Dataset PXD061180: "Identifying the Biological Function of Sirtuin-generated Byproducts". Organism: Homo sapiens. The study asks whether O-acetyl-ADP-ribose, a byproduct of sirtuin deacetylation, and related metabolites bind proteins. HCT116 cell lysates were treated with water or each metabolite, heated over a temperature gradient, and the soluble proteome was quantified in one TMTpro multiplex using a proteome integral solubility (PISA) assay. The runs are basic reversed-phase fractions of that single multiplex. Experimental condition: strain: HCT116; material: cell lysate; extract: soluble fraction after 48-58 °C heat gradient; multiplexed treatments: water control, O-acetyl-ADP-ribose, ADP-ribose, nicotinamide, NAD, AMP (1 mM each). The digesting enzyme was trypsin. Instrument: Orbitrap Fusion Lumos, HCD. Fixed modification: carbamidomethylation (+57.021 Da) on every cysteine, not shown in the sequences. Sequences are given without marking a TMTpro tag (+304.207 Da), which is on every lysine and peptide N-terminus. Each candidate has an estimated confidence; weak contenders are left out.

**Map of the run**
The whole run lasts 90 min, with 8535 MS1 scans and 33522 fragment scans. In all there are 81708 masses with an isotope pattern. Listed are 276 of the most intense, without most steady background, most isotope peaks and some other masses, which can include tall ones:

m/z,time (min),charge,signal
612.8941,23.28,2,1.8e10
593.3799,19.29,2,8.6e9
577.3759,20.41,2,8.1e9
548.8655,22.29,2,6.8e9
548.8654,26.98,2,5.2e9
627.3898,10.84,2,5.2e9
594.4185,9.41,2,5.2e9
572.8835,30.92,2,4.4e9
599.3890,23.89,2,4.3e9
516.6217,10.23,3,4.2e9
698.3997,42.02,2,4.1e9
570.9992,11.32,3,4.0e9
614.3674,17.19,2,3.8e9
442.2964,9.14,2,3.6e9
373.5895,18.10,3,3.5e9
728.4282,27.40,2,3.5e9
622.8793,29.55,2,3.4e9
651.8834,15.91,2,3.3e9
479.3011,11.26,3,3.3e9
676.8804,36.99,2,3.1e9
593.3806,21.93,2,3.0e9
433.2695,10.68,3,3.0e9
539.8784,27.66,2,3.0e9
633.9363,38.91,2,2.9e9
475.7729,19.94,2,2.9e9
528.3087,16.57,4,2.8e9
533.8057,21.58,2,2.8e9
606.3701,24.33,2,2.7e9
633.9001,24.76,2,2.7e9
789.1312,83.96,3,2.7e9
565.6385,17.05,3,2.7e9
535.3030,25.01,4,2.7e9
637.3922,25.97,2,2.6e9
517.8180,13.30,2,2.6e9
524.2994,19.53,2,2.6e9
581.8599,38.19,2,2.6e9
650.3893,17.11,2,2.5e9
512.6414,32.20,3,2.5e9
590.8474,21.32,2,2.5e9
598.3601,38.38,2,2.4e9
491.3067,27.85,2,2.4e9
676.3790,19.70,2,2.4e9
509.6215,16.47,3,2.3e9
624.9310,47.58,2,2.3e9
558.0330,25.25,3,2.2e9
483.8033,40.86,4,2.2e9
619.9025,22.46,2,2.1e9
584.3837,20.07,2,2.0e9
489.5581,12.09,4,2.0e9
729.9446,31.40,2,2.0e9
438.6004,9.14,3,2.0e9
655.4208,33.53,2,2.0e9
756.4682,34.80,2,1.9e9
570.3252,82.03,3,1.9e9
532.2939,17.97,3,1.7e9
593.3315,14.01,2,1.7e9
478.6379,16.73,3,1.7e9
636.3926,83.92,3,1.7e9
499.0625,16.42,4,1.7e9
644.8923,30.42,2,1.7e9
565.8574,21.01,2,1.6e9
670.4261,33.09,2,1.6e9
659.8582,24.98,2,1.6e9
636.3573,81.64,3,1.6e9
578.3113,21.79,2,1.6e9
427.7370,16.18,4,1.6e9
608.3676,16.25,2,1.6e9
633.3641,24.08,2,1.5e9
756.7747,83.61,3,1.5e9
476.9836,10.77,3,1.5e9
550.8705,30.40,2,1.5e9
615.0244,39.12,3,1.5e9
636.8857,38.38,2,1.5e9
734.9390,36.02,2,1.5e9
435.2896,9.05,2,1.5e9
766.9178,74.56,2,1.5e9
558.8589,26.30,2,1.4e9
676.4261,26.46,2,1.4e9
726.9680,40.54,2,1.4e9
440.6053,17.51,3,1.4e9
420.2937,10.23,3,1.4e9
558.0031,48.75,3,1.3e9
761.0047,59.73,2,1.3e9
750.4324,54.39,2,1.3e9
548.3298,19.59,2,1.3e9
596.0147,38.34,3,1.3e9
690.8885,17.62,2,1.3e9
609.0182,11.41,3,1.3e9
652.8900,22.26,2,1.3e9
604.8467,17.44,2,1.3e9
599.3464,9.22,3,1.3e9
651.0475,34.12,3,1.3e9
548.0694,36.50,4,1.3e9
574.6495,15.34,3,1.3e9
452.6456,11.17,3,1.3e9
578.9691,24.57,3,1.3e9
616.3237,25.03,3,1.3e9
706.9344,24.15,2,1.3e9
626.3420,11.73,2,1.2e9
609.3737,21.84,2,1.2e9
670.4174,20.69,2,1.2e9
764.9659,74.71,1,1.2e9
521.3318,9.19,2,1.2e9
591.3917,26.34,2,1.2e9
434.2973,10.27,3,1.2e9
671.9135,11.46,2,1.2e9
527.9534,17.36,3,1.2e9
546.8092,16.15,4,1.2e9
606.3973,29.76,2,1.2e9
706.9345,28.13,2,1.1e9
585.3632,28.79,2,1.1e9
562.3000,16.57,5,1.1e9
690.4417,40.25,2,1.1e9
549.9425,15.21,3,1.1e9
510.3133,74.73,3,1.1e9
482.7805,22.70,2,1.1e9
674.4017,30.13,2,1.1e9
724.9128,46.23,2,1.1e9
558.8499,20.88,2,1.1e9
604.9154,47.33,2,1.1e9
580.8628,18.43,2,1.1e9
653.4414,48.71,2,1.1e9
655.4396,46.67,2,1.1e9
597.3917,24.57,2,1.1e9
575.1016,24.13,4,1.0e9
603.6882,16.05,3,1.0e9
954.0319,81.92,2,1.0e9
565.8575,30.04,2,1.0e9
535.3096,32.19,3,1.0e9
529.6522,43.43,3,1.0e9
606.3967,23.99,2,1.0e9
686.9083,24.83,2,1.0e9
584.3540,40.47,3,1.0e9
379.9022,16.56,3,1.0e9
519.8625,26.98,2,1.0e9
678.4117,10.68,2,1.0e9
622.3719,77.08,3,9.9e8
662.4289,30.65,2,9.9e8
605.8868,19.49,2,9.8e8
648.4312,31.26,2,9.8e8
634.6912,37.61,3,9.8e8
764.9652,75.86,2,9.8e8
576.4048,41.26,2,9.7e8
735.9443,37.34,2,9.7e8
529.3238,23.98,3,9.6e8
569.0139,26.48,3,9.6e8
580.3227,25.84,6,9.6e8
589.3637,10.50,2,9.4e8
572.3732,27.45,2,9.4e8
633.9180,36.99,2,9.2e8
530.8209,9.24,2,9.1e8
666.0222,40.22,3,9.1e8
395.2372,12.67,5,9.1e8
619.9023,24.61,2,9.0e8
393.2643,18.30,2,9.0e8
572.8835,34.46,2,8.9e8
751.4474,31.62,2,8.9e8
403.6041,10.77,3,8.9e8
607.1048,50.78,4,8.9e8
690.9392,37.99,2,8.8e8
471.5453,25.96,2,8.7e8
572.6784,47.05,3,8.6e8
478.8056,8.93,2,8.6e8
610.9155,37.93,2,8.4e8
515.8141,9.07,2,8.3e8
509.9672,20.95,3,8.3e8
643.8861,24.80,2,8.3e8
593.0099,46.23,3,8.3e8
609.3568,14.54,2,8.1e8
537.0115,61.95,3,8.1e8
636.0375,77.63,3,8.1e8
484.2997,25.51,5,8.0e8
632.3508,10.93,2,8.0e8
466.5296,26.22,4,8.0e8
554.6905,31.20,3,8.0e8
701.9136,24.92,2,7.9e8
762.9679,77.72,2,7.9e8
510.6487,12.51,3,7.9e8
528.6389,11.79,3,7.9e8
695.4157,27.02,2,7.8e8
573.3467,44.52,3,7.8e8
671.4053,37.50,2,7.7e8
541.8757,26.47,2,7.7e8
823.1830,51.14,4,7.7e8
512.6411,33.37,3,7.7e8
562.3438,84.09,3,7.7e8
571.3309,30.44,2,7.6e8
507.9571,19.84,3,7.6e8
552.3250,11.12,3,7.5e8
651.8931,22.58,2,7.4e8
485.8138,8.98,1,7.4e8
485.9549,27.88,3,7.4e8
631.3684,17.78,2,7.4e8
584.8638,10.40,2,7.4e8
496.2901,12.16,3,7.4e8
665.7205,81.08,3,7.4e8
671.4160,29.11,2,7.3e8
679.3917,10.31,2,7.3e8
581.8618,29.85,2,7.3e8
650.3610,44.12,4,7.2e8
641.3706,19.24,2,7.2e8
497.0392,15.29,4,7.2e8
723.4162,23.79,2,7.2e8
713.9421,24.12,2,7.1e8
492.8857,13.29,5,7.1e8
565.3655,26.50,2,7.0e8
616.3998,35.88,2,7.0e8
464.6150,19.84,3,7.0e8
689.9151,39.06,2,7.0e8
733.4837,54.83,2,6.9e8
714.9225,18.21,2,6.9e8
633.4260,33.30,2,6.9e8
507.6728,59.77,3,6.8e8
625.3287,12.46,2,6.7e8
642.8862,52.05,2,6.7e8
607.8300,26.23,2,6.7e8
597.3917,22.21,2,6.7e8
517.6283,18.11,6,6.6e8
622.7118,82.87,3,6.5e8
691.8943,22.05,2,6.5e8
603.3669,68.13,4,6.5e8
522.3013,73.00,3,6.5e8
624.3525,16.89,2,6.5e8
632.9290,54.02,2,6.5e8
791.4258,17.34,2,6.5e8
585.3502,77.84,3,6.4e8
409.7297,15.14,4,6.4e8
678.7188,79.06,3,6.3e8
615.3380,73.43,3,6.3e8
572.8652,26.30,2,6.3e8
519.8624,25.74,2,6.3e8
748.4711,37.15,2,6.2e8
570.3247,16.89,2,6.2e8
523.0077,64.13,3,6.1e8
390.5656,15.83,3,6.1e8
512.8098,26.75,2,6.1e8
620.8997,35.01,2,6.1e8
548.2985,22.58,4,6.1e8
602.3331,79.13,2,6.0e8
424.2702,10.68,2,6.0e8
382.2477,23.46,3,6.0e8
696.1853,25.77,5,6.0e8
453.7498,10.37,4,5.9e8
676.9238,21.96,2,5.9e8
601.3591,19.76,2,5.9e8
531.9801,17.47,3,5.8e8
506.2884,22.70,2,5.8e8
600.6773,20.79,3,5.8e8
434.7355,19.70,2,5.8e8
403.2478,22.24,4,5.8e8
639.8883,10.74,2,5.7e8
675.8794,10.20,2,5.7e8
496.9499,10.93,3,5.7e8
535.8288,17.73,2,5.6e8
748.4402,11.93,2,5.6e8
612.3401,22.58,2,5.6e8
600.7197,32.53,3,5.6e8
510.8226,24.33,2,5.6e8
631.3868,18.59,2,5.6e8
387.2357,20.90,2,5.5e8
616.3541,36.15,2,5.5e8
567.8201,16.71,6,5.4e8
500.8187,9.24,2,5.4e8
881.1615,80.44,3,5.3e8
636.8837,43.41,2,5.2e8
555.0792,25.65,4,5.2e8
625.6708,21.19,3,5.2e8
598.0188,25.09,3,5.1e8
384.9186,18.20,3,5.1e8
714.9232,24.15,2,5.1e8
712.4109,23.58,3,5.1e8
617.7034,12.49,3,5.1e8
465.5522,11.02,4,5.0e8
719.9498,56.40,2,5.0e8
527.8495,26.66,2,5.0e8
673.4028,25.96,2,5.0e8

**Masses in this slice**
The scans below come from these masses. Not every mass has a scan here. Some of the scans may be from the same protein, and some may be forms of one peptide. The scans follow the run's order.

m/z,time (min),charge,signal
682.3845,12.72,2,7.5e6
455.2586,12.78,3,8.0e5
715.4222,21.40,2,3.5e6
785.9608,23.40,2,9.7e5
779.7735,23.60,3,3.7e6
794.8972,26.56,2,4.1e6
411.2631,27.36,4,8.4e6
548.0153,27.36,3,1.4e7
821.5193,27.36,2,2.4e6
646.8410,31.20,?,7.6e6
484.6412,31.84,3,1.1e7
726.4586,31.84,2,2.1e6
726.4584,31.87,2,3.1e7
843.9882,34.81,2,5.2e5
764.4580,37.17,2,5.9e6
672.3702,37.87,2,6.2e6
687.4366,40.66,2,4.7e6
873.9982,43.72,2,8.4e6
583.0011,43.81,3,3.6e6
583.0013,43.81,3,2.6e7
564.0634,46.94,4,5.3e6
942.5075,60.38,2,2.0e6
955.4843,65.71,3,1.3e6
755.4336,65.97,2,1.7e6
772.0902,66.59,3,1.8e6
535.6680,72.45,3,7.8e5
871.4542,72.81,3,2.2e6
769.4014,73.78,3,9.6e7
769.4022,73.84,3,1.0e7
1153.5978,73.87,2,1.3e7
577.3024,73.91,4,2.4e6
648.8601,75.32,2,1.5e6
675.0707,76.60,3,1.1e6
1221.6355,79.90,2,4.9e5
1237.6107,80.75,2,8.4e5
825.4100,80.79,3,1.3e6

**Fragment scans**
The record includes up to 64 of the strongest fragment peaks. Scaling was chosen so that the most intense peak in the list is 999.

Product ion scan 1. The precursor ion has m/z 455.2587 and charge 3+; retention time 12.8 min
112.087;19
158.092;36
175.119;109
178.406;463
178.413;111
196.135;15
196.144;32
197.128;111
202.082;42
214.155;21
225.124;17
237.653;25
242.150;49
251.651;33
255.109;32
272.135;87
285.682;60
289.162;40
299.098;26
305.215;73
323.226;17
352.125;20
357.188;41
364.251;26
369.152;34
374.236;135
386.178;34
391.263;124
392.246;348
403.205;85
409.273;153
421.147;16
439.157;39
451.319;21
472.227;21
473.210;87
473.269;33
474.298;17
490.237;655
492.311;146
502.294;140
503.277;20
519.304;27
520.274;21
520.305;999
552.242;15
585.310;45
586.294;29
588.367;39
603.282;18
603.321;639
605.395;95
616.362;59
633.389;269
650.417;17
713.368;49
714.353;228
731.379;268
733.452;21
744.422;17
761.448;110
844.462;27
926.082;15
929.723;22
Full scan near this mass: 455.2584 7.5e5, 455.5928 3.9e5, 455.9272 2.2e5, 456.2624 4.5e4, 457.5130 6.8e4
Peaks accounted for:
  175.119 y1
  289.162 y2
  403.205 y3
  490.237 y4
  603.321 y5
  731.379 y6
  844.462 y7
  392.246 b1
  520.305 b2
  633.389 b3
  761.448 b4
  158.092 y1-NH3
  272.135 y2-NH3
  386.178 y3-NH3
  472.227 y4-H2O
  473.210 y4-NH3
  585.310 y5-H2O
  586.294 y5-NH3
  713.368 y6-H2O
  714.353 y6-NH3
  357.188 y6-H2O++
  502.294 b2-H2O
  503.277 b2-NH3
  616.362 b3-NH3
  744.422 b4-NH3
  364.251 a1
  492.311 a2
  605.395 a3
  733.452 a4
  202.082 internal SN
  214.155 internal QL-CO
  242.150 internal QL
  112.087 imm(R-NH3)
  305.215 intact tag
Proposed peptide: SQLQISNNR (99%)
Protein: Desmoplakin (DSP, P15924)

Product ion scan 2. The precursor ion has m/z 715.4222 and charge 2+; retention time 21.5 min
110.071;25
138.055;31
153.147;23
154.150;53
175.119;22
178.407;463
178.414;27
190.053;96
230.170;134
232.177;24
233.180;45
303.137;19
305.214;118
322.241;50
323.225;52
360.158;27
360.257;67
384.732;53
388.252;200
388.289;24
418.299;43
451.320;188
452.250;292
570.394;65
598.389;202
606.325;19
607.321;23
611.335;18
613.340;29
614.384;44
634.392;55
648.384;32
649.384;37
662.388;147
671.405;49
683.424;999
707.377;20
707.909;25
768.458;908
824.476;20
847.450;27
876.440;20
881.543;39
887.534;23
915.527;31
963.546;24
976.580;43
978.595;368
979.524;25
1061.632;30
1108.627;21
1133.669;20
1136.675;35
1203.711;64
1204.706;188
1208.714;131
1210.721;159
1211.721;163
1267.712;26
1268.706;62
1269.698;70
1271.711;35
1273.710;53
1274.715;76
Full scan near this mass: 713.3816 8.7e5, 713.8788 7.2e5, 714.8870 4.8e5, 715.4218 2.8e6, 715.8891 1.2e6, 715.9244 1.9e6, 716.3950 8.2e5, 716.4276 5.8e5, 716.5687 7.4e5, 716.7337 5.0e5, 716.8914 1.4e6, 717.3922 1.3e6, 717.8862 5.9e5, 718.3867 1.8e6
Peaks accounted for:
  451.320 y1
  614.384 y2
  671.405 y3
  768.458 y4
  384.732 y4++
  881.543 y5
  978.595 y6
  452.250 b1
  662.388 b3
  979.524 b6
  598.389 b3-CH4SO
  915.527 b6-CH4SO
  634.392 a3
  683.424 prec-CH4SO++
  305.214 intact tag
Proposed peptide: M[+15.9949]PLPGYK (99%)
Protein: Plastin-3 (PLS3, P13797)

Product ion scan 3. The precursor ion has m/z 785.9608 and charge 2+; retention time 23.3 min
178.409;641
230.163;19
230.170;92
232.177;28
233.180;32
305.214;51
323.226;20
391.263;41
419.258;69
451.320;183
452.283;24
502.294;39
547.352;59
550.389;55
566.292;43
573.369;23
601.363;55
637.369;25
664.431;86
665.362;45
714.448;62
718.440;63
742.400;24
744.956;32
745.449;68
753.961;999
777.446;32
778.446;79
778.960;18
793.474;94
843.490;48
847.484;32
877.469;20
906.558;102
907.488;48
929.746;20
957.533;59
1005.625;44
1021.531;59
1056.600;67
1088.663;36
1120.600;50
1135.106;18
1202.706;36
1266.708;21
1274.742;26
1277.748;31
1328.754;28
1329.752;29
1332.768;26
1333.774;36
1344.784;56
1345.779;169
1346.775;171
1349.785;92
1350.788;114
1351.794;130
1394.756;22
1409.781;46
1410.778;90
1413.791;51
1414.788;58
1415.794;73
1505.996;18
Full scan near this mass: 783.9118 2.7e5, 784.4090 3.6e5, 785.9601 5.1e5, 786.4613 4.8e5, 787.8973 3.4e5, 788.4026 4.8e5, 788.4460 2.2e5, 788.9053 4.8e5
Peaks accounted for:
  451.320 y1
  550.389 y2
  664.431 y3
  793.474 y4
  906.558 y5
  1005.625 y6
  419.258 b1
  566.292 b2
  665.362 b3
  778.446 b4
  907.488 b5
  1021.531 b6
  1120.600 b7
  1088.663 y7-CH4SO
  502.294 b2-CH4SO
  601.363 b3-CH4SO
  714.448 b4-CH4SO
  843.490 b5-CH4SO
  957.533 b6-CH4SO
  1056.600 b7-CH4SO
  391.263 a1
  637.369 a3
  753.961 prec-CH4SO++
  777.446 prec-NH3++
  305.214 intact tag
Proposed peptide: NM[+15.9949]VLENVK (99%)
Protein: Small nuclear ribonucleoprotein Sm D2 (SNRPD2, P62316)

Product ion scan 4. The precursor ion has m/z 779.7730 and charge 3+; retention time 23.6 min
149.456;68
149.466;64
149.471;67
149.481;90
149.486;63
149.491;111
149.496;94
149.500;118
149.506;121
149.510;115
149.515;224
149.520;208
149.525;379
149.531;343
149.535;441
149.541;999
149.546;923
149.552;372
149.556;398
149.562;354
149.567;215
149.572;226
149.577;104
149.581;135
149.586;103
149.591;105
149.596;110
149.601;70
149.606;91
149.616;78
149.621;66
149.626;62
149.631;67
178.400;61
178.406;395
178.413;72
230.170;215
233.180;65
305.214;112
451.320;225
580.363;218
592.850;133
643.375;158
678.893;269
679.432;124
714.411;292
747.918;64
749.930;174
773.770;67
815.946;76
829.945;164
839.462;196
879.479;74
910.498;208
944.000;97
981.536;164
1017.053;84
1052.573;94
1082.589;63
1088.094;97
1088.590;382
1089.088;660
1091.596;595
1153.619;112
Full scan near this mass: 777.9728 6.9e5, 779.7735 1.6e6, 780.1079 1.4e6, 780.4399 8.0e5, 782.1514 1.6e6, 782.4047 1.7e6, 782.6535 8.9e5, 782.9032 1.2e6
Peaks accounted for:
  451.320 y1
  580.363 y2
  679.432 y3
  839.462 y4
  910.498 y5
  981.536 y6
  1052.573 y7
  1153.619 y8
  592.850 b5++
  643.375 b6++
  678.893 b7++
  714.411 b8++
  749.930 b9++
  829.945 b10++
  879.479 b11++
  944.000 b12++
  773.770 prec-H2O+++
  305.214 intact tag
Proposed peptide: GFNKETAAACVEK (99%)
Protein: Translin (TSN, Q15631)

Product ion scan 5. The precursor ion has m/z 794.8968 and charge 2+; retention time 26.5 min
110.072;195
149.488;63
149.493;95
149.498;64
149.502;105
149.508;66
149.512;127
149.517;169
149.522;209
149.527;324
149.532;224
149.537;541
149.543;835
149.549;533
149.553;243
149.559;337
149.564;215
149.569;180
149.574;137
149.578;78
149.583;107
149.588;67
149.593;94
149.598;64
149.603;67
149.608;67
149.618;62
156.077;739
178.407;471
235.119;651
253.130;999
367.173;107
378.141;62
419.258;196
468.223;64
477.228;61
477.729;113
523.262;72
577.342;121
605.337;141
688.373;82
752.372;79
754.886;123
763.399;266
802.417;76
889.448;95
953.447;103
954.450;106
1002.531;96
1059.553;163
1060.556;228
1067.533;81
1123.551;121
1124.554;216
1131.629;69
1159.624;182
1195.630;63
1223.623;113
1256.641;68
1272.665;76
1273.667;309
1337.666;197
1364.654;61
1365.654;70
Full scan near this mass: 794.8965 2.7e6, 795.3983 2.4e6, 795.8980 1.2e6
Peaks accounted for:
  156.077 y1
  253.130 y2
  367.173 y3
  523.262 y5
  419.258 b1
  605.337 b2
  752.372 b3
  953.447 b5
  1123.551 b7
  235.119 y2-H2O
  688.373 b3-CH4SO
  802.417 b4-CH4SO
  889.448 b5-CH4SO
  1002.531 b6-CH4SO
  1059.553 b7-CH4SO
  1272.665 b9-CH4SO
  577.342 a2
  110.072 imm(H)
  954.450 b5 iso1
Proposed peptide: NWM[+15.9949]NSLGVNPH (99%)
Protein: Plastin-3 (PLS3, P13797)

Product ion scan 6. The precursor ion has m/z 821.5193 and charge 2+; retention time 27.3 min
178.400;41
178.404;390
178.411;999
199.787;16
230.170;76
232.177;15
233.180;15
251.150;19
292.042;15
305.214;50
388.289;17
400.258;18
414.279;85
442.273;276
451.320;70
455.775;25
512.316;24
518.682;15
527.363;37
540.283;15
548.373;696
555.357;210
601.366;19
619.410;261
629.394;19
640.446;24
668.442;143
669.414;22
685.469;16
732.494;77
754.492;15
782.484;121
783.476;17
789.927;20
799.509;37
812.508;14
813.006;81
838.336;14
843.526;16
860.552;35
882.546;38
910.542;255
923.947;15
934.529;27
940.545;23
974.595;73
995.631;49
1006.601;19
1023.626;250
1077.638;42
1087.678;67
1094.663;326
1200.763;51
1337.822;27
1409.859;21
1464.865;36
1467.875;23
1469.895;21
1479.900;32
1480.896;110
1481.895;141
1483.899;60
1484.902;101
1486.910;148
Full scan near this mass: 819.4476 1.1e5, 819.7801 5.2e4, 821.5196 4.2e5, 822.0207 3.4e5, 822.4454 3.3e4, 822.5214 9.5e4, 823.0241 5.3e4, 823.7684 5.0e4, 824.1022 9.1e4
Peaks accounted for:
  451.320 y1
  548.373 y2
  619.410 y3
  732.494 y4
  860.552 y5
  974.595 y6
  1087.678 y7
  1200.763 y8
  442.273 b1
  555.357 b2
  668.442 b3
  782.484 b4
  910.542 b5
  455.775 b5++
  1023.626 b6
  512.316 b6++
  1094.663 b7
  843.526 y5-NH3
  1006.601 b6-NH3
  1077.638 b7-NH3
  414.279 a1
  527.363 a2
  640.446 a3
  754.492 a4
  882.546 a5
  995.631 a6
  812.508 prec-H2O++
  813.006 prec-NH3++
  305.214 intact tag
Proposed peptide: HLLNQIAPK (99%)
Protein: Plastin-3 (PLS3, P13797) (or a close relative)

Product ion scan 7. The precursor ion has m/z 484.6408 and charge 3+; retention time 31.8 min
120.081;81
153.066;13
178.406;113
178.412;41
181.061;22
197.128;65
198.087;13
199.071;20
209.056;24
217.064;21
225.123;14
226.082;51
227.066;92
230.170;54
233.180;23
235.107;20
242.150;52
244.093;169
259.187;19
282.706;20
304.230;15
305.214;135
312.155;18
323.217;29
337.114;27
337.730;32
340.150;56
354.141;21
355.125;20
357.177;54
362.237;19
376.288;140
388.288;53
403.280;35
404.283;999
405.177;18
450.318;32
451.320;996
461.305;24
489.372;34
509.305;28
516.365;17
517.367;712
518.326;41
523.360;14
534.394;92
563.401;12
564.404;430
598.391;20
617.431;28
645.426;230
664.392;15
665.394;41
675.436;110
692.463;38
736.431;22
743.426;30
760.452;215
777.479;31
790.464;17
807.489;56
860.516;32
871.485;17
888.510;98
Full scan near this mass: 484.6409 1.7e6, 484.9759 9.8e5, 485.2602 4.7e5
Peaks accounted for:
  451.320 y1
  564.404 y2
  282.706 y2++
  692.463 y3
  807.489 y4
  404.283 b1
  517.367 b2
  645.426 b3
  760.452 b4
  888.510 b5
  675.436 y3-NH3
  790.464 y4-NH3
  743.426 b4-NH3
  871.485 b5-NH3
  376.288 a1
  489.372 a2
  617.431 a3
  860.516 a5
  242.150 internal LQ
  244.093 internal QD
  357.177 internal LQD
  305.214 intact tag
Proposed peptide: VLQDQLK (99%)
Protein: Golgi membrane protein 1 (GOLM1, Q8NBJ4)

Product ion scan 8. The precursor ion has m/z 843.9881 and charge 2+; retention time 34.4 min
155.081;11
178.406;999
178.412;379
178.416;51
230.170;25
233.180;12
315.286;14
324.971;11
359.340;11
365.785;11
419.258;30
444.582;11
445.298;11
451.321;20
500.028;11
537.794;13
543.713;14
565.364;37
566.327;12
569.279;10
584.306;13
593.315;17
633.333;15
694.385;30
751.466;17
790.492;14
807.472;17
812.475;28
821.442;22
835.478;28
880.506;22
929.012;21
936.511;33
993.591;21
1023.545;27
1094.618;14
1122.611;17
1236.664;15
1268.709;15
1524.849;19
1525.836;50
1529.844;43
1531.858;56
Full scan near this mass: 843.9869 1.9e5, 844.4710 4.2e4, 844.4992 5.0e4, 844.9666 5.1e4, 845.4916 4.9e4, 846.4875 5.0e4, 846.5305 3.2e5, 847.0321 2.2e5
Peaks accounted for:
  451.321 y1
  565.364 y2
  751.466 y4
  880.506 y5
  993.591 y6
  1268.709 y8
  419.258 b1
  566.327 b2
  694.385 b3
  807.472 b4
  936.511 b5
  1023.545 b6
  1122.611 b7
  1236.664 b8
  1094.618 a7
  835.478 prec-NH3++
Proposed peptide: NFQLESVNK (99%)
Protein: Golgi membrane protein 1 (GOLM1, Q8NBJ4)

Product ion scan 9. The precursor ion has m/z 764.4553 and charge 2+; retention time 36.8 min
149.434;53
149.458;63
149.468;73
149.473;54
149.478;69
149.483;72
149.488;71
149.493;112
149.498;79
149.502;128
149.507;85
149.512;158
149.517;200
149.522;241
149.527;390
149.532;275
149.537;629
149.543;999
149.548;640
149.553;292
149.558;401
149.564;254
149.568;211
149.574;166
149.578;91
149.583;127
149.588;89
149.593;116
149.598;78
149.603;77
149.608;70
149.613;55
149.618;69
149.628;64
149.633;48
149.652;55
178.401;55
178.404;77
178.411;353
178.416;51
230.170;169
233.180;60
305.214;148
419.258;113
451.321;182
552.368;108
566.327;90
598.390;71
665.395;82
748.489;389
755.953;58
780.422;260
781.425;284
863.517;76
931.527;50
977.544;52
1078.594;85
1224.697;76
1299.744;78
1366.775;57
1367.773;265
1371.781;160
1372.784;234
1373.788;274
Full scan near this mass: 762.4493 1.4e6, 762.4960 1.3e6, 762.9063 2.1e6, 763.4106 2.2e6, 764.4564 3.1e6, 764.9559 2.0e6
Peaks accounted for:
  451.321 y1
  552.368 y2
  748.489 y4
  863.517 y5
  419.258 b1
  566.327 b2
  665.395 b3
  780.422 b4
  305.214 intact tag
Proposed peptide: NFVDPVTK (90%)
Protein: Desmoplakin (DSP, P15924)

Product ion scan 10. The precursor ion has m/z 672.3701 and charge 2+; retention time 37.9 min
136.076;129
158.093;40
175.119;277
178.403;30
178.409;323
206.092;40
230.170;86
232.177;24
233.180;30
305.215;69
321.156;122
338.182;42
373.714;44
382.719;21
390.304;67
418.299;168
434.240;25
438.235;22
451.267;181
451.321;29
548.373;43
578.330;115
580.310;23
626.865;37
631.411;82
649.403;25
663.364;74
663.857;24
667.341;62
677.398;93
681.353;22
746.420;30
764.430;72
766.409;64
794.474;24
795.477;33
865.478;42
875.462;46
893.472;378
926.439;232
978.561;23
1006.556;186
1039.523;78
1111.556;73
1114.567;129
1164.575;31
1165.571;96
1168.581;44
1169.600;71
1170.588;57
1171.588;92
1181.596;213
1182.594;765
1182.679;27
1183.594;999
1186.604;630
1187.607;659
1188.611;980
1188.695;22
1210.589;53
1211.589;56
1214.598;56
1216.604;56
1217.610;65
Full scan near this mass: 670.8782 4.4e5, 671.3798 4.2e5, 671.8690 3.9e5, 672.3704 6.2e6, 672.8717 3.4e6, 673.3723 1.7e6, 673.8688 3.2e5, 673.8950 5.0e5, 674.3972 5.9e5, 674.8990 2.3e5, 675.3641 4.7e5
Peaks accounted for:
  175.119 y1
  338.182 y2
  451.267 y3
  580.310 y4
  667.341 y5
  766.409 y6
  926.439 y7
  418.299 b1
  578.330 b2
  677.398 b3
  764.430 b4
  893.472 b5
  1006.556 b6
  158.093 y1-NH3
  321.156 y2-NH3
  434.240 y3-NH3
  746.420 b4-H2O
  875.462 b5-H2O
  390.304 a1
  649.403 a3
  865.478 a5
  978.561 a6
  663.364 prec-H2O++
  663.857 prec-NH3++
  136.076 imm(Y)
  305.215 intact tag
Proposed peptide: LCVSEIYR (99%)
Protein: Insulin-like growth factor 1 receptor (IGF1R, P08069)

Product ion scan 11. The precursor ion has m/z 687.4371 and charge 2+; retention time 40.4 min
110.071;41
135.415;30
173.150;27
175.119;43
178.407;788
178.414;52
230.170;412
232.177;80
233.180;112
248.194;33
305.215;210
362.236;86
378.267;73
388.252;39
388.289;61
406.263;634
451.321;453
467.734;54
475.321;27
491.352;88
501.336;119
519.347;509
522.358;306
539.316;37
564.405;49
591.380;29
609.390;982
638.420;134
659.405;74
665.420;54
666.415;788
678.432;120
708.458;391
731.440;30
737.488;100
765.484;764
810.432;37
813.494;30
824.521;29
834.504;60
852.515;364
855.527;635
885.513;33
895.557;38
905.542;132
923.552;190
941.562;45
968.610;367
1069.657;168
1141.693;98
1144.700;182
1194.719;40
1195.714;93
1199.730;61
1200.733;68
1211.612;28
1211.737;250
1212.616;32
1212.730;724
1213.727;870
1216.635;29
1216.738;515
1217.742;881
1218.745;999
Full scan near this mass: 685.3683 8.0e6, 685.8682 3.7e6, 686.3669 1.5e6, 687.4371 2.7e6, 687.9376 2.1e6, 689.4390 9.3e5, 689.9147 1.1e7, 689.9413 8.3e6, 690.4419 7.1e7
Peaks accounted for:
  451.321 y1
  522.358 y2
  609.390 y3
  708.458 y4
  855.527 y5
  968.610 y6
  406.263 b1
  519.347 b2
  666.415 b3
  765.484 b4
  852.515 b5
  923.552 b6
  591.380 y3-H2O
  501.336 b2-H2O
  834.504 b5-H2O
  905.542 b6-H2O
  378.267 a1
  491.352 a2
  638.420 a3
  737.488 a4
  824.521 a5
  895.557 a6
  678.432 prec-H2O++
  305.215 intact tag
Proposed peptide: TIFVSAK (99%)
Protein: Eukaryotic translation initiation factor 3 subunit M (EIF3M, Q7L2H7)

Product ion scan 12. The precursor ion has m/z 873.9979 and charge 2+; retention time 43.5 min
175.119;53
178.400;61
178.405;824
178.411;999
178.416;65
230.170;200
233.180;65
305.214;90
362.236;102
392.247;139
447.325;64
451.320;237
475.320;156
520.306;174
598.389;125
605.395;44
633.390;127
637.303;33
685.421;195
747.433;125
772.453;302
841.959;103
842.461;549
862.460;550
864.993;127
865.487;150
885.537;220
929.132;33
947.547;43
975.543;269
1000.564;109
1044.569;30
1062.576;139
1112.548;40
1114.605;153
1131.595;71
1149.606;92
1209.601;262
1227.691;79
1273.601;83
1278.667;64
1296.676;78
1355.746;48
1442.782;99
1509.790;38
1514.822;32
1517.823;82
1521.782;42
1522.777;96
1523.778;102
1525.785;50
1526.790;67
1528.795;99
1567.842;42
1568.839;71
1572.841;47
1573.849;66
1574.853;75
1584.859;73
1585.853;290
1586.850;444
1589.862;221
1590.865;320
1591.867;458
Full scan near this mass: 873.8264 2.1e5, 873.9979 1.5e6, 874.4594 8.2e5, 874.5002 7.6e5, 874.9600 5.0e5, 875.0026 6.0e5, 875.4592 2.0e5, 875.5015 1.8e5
Peaks accounted for:
  451.320 y1
  598.389 y2
  685.421 y3
  772.453 y4
  885.537 y5
  1000.564 y6
  1114.605 y7
  1227.691 y8
  1355.746 y9
  392.247 b1
  520.306 b2
  633.390 b3
  747.433 b4
  862.460 b5
  975.543 b6
  1062.576 b7
  1149.606 b8
  1296.676 b9
  1044.569 b7-H2O
  1131.595 b8-H2O
  1278.667 b9-H2O
  605.395 a3
  947.547 a6
  864.993 prec-H2O++
  865.487 prec-NH3++
  305.214 intact tag
Proposed peptide: SQLNDISSFK (99%)
Protein: DCN1-like protein 5 (DCUN1D5, Q9BTE7)

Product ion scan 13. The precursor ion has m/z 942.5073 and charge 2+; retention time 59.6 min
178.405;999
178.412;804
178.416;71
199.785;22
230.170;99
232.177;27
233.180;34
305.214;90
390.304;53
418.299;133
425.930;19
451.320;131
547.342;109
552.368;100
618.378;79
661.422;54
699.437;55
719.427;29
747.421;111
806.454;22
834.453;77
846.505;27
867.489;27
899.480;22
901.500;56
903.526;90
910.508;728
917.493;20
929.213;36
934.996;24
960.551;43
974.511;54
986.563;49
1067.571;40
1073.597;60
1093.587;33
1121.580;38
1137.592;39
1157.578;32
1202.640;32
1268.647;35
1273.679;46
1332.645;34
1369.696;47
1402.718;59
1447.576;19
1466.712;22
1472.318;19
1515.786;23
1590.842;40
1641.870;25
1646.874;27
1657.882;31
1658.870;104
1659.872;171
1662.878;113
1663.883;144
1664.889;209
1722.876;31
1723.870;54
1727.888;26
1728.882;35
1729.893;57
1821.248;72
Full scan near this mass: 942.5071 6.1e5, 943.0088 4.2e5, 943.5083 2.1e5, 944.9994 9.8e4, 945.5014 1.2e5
Peaks accounted for:
  451.320 y1
  552.368 y2
  699.437 y3
  846.505 y4
  903.526 y5
  1137.592 y7
  1466.712 y10
  418.299 b1
  547.342 b2
  618.378 b3
  747.421 b4
  834.453 b5
  1332.645 b9
  986.563 y6-CH4SO
  1073.597 y7-CH4SO
  1202.640 y8-CH4SO
  1273.679 y9-CH4SO
  1402.718 y10-CH4SO
  917.493 b6-CH4SO
  974.511 b7-CH4SO
  1121.580 b8-CH4SO
  1268.647 b9-CH4SO
  1369.696 b10-CH4SO
  390.304 a1
  719.427 a4
  806.454 a5
  910.508 prec-CH4SO++
  305.214 intact tag
Proposed peptide: LEAESM[+15.9949]GFFTK (99%)
Protein: DCN1-like protein 5 (DCUN1D5, Q9BTE7)

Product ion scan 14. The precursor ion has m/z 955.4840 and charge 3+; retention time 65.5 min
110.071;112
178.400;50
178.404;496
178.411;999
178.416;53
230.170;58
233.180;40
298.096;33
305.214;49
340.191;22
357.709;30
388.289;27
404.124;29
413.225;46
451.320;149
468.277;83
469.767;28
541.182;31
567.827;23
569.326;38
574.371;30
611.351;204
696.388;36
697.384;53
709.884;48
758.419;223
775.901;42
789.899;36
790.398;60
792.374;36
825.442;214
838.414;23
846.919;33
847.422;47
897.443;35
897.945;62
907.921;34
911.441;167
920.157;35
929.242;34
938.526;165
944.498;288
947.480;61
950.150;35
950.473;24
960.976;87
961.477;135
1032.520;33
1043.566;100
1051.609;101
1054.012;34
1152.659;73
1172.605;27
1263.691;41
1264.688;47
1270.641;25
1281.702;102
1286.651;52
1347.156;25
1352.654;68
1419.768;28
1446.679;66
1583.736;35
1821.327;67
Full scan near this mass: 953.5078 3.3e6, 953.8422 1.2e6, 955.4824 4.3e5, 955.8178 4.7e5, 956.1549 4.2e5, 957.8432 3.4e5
Peaks accounted for: -
Proposed peptide: unidentified

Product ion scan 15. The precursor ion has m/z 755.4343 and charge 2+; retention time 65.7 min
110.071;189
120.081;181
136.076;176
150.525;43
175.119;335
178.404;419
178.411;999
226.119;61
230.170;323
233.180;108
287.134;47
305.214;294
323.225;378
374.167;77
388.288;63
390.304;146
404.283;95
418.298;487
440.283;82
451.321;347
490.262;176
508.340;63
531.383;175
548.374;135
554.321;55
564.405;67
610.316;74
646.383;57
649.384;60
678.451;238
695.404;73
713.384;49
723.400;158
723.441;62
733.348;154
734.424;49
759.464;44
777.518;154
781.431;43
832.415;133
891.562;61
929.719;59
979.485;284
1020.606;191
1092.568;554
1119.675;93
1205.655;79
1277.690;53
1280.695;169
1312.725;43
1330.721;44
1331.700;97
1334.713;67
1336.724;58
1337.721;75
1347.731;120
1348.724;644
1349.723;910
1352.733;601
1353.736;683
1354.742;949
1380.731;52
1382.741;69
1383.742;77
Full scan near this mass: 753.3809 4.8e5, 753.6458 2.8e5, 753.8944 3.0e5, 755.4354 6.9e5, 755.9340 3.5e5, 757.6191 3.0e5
Peaks accounted for:
  175.119 y1
  490.262 y4
  733.348 y7
  832.415 y8
  979.485 y9
  1092.568 y10
  418.298 b1
  531.383 b2
  678.451 b3
  777.518 b4
  891.562 b6
  1020.606 b7
  1119.675 b8
  287.134 y2-NH3
  374.167 y3-NH3
  390.304 a1
  120.081 imm(F)
  305.214 intact tag
Proposed peptide: LLFVGGEVSER (99%)
Protein: Kelch-like protein 36 (KLHL36, Q8N4N3)

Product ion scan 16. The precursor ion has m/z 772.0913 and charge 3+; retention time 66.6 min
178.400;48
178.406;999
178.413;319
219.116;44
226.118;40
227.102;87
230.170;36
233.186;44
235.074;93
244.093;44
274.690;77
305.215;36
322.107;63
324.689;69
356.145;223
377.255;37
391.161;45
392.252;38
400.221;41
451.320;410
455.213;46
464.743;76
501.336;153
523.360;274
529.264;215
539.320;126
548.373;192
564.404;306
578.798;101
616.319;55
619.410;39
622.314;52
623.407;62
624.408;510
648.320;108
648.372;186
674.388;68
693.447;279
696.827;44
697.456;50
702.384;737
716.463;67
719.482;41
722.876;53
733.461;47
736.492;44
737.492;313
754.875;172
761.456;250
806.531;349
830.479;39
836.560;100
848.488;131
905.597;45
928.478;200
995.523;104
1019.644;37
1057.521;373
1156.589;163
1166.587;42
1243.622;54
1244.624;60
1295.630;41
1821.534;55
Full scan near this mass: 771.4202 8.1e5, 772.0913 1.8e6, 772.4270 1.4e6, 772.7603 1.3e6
Peaks accounted for: -
Proposed peptide: none found

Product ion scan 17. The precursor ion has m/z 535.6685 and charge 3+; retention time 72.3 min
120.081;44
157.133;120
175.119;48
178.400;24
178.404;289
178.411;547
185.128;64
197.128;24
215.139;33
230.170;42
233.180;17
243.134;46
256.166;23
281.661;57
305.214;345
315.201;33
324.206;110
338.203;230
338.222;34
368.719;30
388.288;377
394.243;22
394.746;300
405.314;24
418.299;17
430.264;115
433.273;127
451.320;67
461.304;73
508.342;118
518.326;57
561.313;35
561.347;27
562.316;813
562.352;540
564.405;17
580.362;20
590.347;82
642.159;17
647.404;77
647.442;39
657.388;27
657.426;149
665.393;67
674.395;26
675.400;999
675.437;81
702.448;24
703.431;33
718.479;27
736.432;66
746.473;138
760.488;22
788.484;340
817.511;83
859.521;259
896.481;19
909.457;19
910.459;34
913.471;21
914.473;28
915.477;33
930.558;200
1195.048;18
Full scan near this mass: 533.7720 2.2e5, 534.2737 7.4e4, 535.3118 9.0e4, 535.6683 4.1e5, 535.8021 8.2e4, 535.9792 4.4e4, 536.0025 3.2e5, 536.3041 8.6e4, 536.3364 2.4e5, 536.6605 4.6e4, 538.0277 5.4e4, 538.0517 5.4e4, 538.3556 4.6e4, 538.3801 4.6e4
Peaks accounted for:
  451.320 y1
  562.352 y2
  675.437 y3
  338.222 y3++
  746.473 y4
  817.511 y5
  433.273 b1
  562.316 b2
  675.400 b3
  788.484 b4
  859.521 b5
  930.558 b6
  657.426 y3-H2O
  657.388 b3-H2O
  647.404 a3
  760.488 a4
  157.133 internal LA-CO
  185.128 internal LA
  215.139 internal EI-CO
  243.134 internal EI
  256.166 internal LAA
  305.214 intact tag
Proposed peptide: QEILAALE[-18.0106]K (90%)
Protein: Prosaposin (PSAP, P07602)

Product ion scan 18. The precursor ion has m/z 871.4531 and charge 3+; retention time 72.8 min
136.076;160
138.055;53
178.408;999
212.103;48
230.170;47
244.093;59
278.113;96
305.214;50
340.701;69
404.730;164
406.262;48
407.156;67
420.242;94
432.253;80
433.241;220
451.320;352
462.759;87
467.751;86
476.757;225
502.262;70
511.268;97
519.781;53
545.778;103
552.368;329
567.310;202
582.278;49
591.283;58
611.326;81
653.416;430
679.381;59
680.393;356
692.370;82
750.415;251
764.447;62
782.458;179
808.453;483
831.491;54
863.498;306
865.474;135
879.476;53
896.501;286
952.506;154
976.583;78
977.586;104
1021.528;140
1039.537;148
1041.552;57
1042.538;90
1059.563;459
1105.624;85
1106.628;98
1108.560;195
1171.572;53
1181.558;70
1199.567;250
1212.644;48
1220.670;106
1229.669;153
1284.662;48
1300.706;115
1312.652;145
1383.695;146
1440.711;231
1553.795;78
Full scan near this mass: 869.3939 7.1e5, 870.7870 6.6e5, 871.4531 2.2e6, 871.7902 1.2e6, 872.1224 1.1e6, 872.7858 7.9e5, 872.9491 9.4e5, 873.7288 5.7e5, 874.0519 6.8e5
Peaks accounted for:
  451.320 y1
  552.368 y2
  653.416 y3
  782.458 y4
  896.501 y5
  1059.563 y6
  1229.669 y8
  1300.706 y9
  420.242 b1
  567.310 b2
  680.393 b3
  808.453 b4
  865.474 b5
  952.506 b6
  1039.537 b7
  1199.567 b8
  1312.652 b9
  1383.695 b10
  1440.711 b11
  1553.795 b12
  764.447 y4-H2O
  879.476 y5-NH3
  1041.552 y6-H2O
  1042.538 y6-NH3
  1212.644 y8-NH3
  1021.528 b7-H2O
  1181.558 b8-H2O
  1171.572 a8
  1284.662 a9
  244.093 internal NE
  278.113 internal YN
  407.156 internal YNE
  136.076 imm(Y)
  305.214 intact tag
Proposed peptide: DFLQGSSCIAGIYNETTK (99%)
Protein: Desmoplakin (DSP, P15924)

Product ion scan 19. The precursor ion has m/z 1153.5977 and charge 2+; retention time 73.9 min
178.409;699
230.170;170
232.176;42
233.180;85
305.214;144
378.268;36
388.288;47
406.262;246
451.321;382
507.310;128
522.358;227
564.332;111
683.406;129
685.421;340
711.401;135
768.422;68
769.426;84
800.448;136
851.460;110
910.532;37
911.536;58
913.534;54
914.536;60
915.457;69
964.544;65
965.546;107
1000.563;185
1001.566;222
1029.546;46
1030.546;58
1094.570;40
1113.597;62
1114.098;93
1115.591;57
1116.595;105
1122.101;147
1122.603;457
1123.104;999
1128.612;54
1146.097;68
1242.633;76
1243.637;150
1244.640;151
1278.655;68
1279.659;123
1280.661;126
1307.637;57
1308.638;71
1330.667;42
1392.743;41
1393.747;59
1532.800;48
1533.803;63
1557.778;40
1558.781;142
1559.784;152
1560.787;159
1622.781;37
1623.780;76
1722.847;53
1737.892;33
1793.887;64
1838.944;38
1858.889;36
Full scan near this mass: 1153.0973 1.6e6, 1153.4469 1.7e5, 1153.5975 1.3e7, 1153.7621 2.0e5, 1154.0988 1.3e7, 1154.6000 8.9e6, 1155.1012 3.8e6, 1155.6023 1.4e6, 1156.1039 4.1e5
Peaks accounted for:
  451.321 y1
  522.358 y2
  685.421 y3
  800.448 y4
  913.534 y5
  1000.563 y6
  1115.591 y7
  1278.655 y8
  406.262 b1
  507.310 b2
  564.332 b3
  711.401 b4
  768.422 b5
  915.457 b6
  851.460 b6-CH4SO
  964.544 b7-CH4SO
  1242.633 b9-CH4SO
  1557.778 b12-CH4SO
  378.268 a1
  683.406 a4
  305.214 intact tag
  914.536 y5 iso1
  1001.566 y6 iso1
Proposed peptide: TTGFGM[+15.9949]IYDSLDYAK (99%)
Protein: Small ribosomal subunit protein eS24 (RPS24, P62847)

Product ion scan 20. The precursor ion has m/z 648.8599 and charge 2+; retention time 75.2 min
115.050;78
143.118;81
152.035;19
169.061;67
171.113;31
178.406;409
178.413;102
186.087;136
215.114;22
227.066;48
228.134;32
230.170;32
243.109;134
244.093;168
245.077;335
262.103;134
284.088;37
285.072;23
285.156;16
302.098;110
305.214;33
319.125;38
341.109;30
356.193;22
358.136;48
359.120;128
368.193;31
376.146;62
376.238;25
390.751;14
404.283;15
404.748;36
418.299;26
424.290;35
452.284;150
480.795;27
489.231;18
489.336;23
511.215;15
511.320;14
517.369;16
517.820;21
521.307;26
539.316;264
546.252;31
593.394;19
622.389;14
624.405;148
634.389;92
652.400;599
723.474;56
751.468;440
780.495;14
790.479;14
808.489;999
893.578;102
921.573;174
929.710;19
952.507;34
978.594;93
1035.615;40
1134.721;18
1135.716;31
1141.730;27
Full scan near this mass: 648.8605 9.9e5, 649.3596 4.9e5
Peaks accounted for:
  262.103 y2
  319.125 y3
  376.146 y4
  489.231 y5
  546.252 y6
  452.284 b1
  539.316 b2
  652.400 b3
  751.468 b4
  808.489 b5
  921.573 b6
  978.594 b7
  1035.615 b8
  244.093 y2-H2O
  245.077 y2-NH3
  302.098 y3-NH3
  358.136 y4-H2O
  359.120 y4-NH3
  521.307 b2-H2O
  634.389 b3-H2O
  790.479 b5-H2O
  424.290 a1
  511.320 a2
  624.405 a3
  723.474 a4
  780.495 a5
  893.578 a6
  115.050 internal GG
  143.118 internal GI-CO
  171.113 internal GI
  186.087 internal GQ
  228.134 internal GIG
  243.109 internal GGQ
  285.156 internal GIGG
  356.193 internal IGGQ
  305.214 intact tag
Proposed peptide: FSLVGIGGQD (99%)
Protein: Plastin-3 (PLS3, P13797) (or a close relative)

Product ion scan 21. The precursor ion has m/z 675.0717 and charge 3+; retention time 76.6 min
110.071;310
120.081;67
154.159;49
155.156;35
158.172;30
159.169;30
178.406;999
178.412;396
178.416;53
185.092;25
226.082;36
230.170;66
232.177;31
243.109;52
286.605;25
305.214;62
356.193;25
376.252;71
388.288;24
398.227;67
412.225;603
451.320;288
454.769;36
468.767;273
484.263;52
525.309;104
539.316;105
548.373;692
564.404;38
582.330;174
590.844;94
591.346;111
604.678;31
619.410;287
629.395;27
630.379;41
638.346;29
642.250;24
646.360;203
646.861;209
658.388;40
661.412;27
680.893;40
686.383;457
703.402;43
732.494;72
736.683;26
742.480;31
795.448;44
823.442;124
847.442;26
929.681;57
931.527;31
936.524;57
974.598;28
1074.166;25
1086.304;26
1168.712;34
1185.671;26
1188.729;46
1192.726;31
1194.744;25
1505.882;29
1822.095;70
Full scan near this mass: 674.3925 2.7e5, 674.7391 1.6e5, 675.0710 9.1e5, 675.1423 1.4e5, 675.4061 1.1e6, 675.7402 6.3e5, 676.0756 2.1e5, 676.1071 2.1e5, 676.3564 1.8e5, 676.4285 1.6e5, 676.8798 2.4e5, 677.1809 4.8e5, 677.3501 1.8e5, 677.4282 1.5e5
Against scan 6, this peptide measures about 381.17 Da heavier. The peaks in common include that scan's y1, y2, y3, y4 and y6. Shifted by that mass, divided by the ion's charge: that scan's b1 to 823.442 (b4 here), b2 to 936.524 (b5 here), b5++ to 646.360 (b8++ here).
Peaks accounted for:
  451.320 y1
  548.373 y2
  619.410 y3
  732.494 y4
  974.598 y6
  376.252 b1
  539.316 b2
  686.383 b3
  823.442 b4
  412.225 b4++
  936.524 b5
  468.767 b5++
  525.309 b6++
  582.330 b7++
  646.360 b8++
  658.388 a3
  795.448 a4
  243.109 internal NQ
  356.193 internal LNQ
  110.071 imm(H)
  120.081 imm(F)
  305.214 intact tag
  646.861 b8++ iso1
Proposed peptide: AYFHLLNQIAPK (99%)
Protein: Plastin-3 (PLS3, P13797) (or a close relative)

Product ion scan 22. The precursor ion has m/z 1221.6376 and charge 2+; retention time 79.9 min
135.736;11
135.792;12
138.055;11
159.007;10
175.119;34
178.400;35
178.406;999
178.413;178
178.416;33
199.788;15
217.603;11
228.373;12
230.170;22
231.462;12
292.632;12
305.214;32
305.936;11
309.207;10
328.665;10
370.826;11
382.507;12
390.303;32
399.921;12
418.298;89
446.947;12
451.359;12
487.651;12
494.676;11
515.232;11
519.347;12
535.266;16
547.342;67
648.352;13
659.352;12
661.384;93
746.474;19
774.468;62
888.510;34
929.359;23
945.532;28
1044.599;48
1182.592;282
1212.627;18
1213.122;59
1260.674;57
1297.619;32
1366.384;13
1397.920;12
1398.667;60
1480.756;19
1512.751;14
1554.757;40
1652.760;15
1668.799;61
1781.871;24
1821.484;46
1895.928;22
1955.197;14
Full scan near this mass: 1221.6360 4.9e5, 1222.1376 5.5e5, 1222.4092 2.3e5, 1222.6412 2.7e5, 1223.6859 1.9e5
Peaks accounted for:
  175.119 y1
  535.266 y4
  648.352 y5
  1182.592 y10
  1297.619 y11
  1398.667 y12
  1554.757 y14
  1668.799 y15
  1781.871 y16
  1895.928 y17
  418.298 b1
  547.342 b2
  661.384 b3
  774.468 b4
  888.510 b5
  945.532 b6
  1044.599 b7
  1260.674 b9
  1480.756 b11
  390.303 a1
  519.347 a2
  746.474 a4
  1212.627 prec-H2O++
  1213.122 prec-NH3++
  305.214 intact tag
Proposed peptide: LENINGVTDGYLNSLCTVR (99%)
Protein: Desmoplakin (DSP, P15924)

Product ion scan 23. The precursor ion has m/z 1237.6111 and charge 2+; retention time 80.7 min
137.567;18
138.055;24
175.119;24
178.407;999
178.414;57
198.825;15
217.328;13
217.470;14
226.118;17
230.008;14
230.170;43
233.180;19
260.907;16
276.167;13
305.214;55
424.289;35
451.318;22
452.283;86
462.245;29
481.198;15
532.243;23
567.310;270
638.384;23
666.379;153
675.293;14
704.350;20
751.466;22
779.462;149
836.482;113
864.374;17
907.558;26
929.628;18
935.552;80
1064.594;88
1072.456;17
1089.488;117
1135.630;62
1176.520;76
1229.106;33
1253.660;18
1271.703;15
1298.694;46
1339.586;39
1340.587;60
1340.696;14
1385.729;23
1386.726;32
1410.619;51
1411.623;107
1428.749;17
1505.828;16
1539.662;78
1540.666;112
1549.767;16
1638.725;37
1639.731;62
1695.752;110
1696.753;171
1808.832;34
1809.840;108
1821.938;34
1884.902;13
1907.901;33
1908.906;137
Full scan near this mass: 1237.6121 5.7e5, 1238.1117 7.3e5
Peaks accounted for:
  175.119 y1
  276.167 y2
  462.245 y3
  704.350 y5
  864.374 y6
  1089.488 y8
  1176.520 y9
  1339.586 y10
  1410.619 y11
  1539.662 y12
  1638.725 y13
  1695.752 y14
  1808.832 y15
  1907.901 y16
  452.283 b1
  567.310 b2
  666.379 b3
  779.462 b4
  836.482 b5
  935.552 b6
  1064.594 b7
  1135.630 b8
  1298.694 b9
  1385.729 b10
  1884.902 b14
  1072.456 y8-NH3
  424.289 a1
  638.384 a3
  751.466 a4
  907.558 a6
  226.118 internal PQ
  305.214 intact tag
  1340.587 y10 iso1
  1386.726 b10 iso1
  1540.666 y12 iso1
  1639.731 y13 iso1
  1696.753 y14 iso1
Proposed peptide: FDVLGVEAYSPQCNQWTR (99%)
Protein: Kelch-like protein 36 (KLHL36, Q8N4N3)

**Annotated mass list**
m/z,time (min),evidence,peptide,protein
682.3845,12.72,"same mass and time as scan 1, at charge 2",SQLQISNNR,DSP
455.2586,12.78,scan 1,SQLQISNNR,DSP
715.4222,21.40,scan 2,M[+15.9949]PLPGYK,PLS3
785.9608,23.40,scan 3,NM[+15.9949]VLENVK,SNRPD2
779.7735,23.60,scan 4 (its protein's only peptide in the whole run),GFNKETAAACVEK,TSN (rests on one peptide)
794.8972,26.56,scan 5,NWM[+15.9949]NSLGVNPH,PLS3
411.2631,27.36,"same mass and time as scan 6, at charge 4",HLLNQIAPK,PLS3 (or a close relative)
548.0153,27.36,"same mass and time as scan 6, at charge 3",HLLNQIAPK,PLS3 (or a close relative)
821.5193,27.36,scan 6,HLLNQIAPK,PLS3 (or a close relative)
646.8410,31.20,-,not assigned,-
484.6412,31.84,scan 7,VLQDQLK,GOLM1
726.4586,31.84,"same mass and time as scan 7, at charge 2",VLQDQLK,GOLM1
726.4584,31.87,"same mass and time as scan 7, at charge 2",VLQDQLK,GOLM1
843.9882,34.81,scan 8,NFQLESVNK,GOLM1
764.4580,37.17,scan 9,NFVDPVTK,DSP
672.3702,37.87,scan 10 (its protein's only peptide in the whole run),LCVSEIYR,IGF1R (rests on one peptide)
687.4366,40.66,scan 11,TIFVSAK,EIF3M
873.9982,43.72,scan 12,SQLNDISSFK,DCUN1D5
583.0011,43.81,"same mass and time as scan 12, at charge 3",SQLNDISSFK,DCUN1D5
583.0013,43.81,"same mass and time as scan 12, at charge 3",SQLNDISSFK,DCUN1D5
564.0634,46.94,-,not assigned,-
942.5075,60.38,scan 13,LEAESM[+15.9949]GFFTK,DCUN1D5
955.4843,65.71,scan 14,not assigned,-
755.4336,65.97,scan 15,LLFVGGEVSER,KLHL36
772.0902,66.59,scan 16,not assigned,-
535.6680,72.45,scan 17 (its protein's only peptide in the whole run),QEILAALE[-18.0106]K,PSAP (rests on one peptide)
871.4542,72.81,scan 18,DFLQGSSCIAGIYNETTK,DSP
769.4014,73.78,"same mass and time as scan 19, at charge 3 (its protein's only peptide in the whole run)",TTGFGM[+15.9949]IYDSLDYAK,RPS24 (rests on one peptide)
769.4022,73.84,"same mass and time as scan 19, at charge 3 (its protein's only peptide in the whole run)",TTGFGM[+15.9949]IYDSLDYAK,RPS24 (rests on one peptide)
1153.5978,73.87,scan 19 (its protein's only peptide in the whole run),TTGFGM[+15.9949]IYDSLDYAK,RPS24 (rests on one peptide)
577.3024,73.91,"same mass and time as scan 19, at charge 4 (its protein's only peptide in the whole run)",TTGFGM[+15.9949]IYDSLDYAK,RPS24 (rests on one peptide)
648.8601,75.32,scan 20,FSLVGIGGQD,PLS3 (or a close relative)
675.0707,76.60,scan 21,AYFHLLNQIAPK,PLS3 (or a close relative)
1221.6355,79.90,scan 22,LENINGVTDGYLNSLCTVR,DSP
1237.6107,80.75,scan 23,FDVLGVEAYSPQCNQWTR,KLHL36
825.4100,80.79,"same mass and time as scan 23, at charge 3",FDVLGVEAYSPQCNQWTR,KLHL36

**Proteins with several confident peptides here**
- Scans 1, 9, 18 and 22: 4 peptides of Desmoplakin (DSP, P15924). These scans cover residues 753-771, 1754-1762, 2171-2178 and 2252-2269 of its 2871 residues.
- Scans 2, 5, 6, 20 and 21: 5 peptides of Plastin-3 (PLS3, P13797). These scans cover residues 46-52, 301-312, 405-415 and 476-485 of its 630 residues. 3 of the peptides could also come from a close relative.
- Scans 7 and 8: 2 peptides of Golgi membrane protein 1 (GOLM1, Q8NBJ4). These scans cover residues 89-97 and 119-125 of its 401 residues.
- Scans 12 and 13: 2 peptides of DCN1-like protein 5 (DCUN1D5, Q9BTE7). These scans cover residues 93-103 and 130-139 of its 237 residues.
- Scans 15 and 23: 2 peptides of Kelch-like protein 36 (KLHL36, Q8N4N3). These scans cover residues 297-307 and 511-528 of its 616 residues.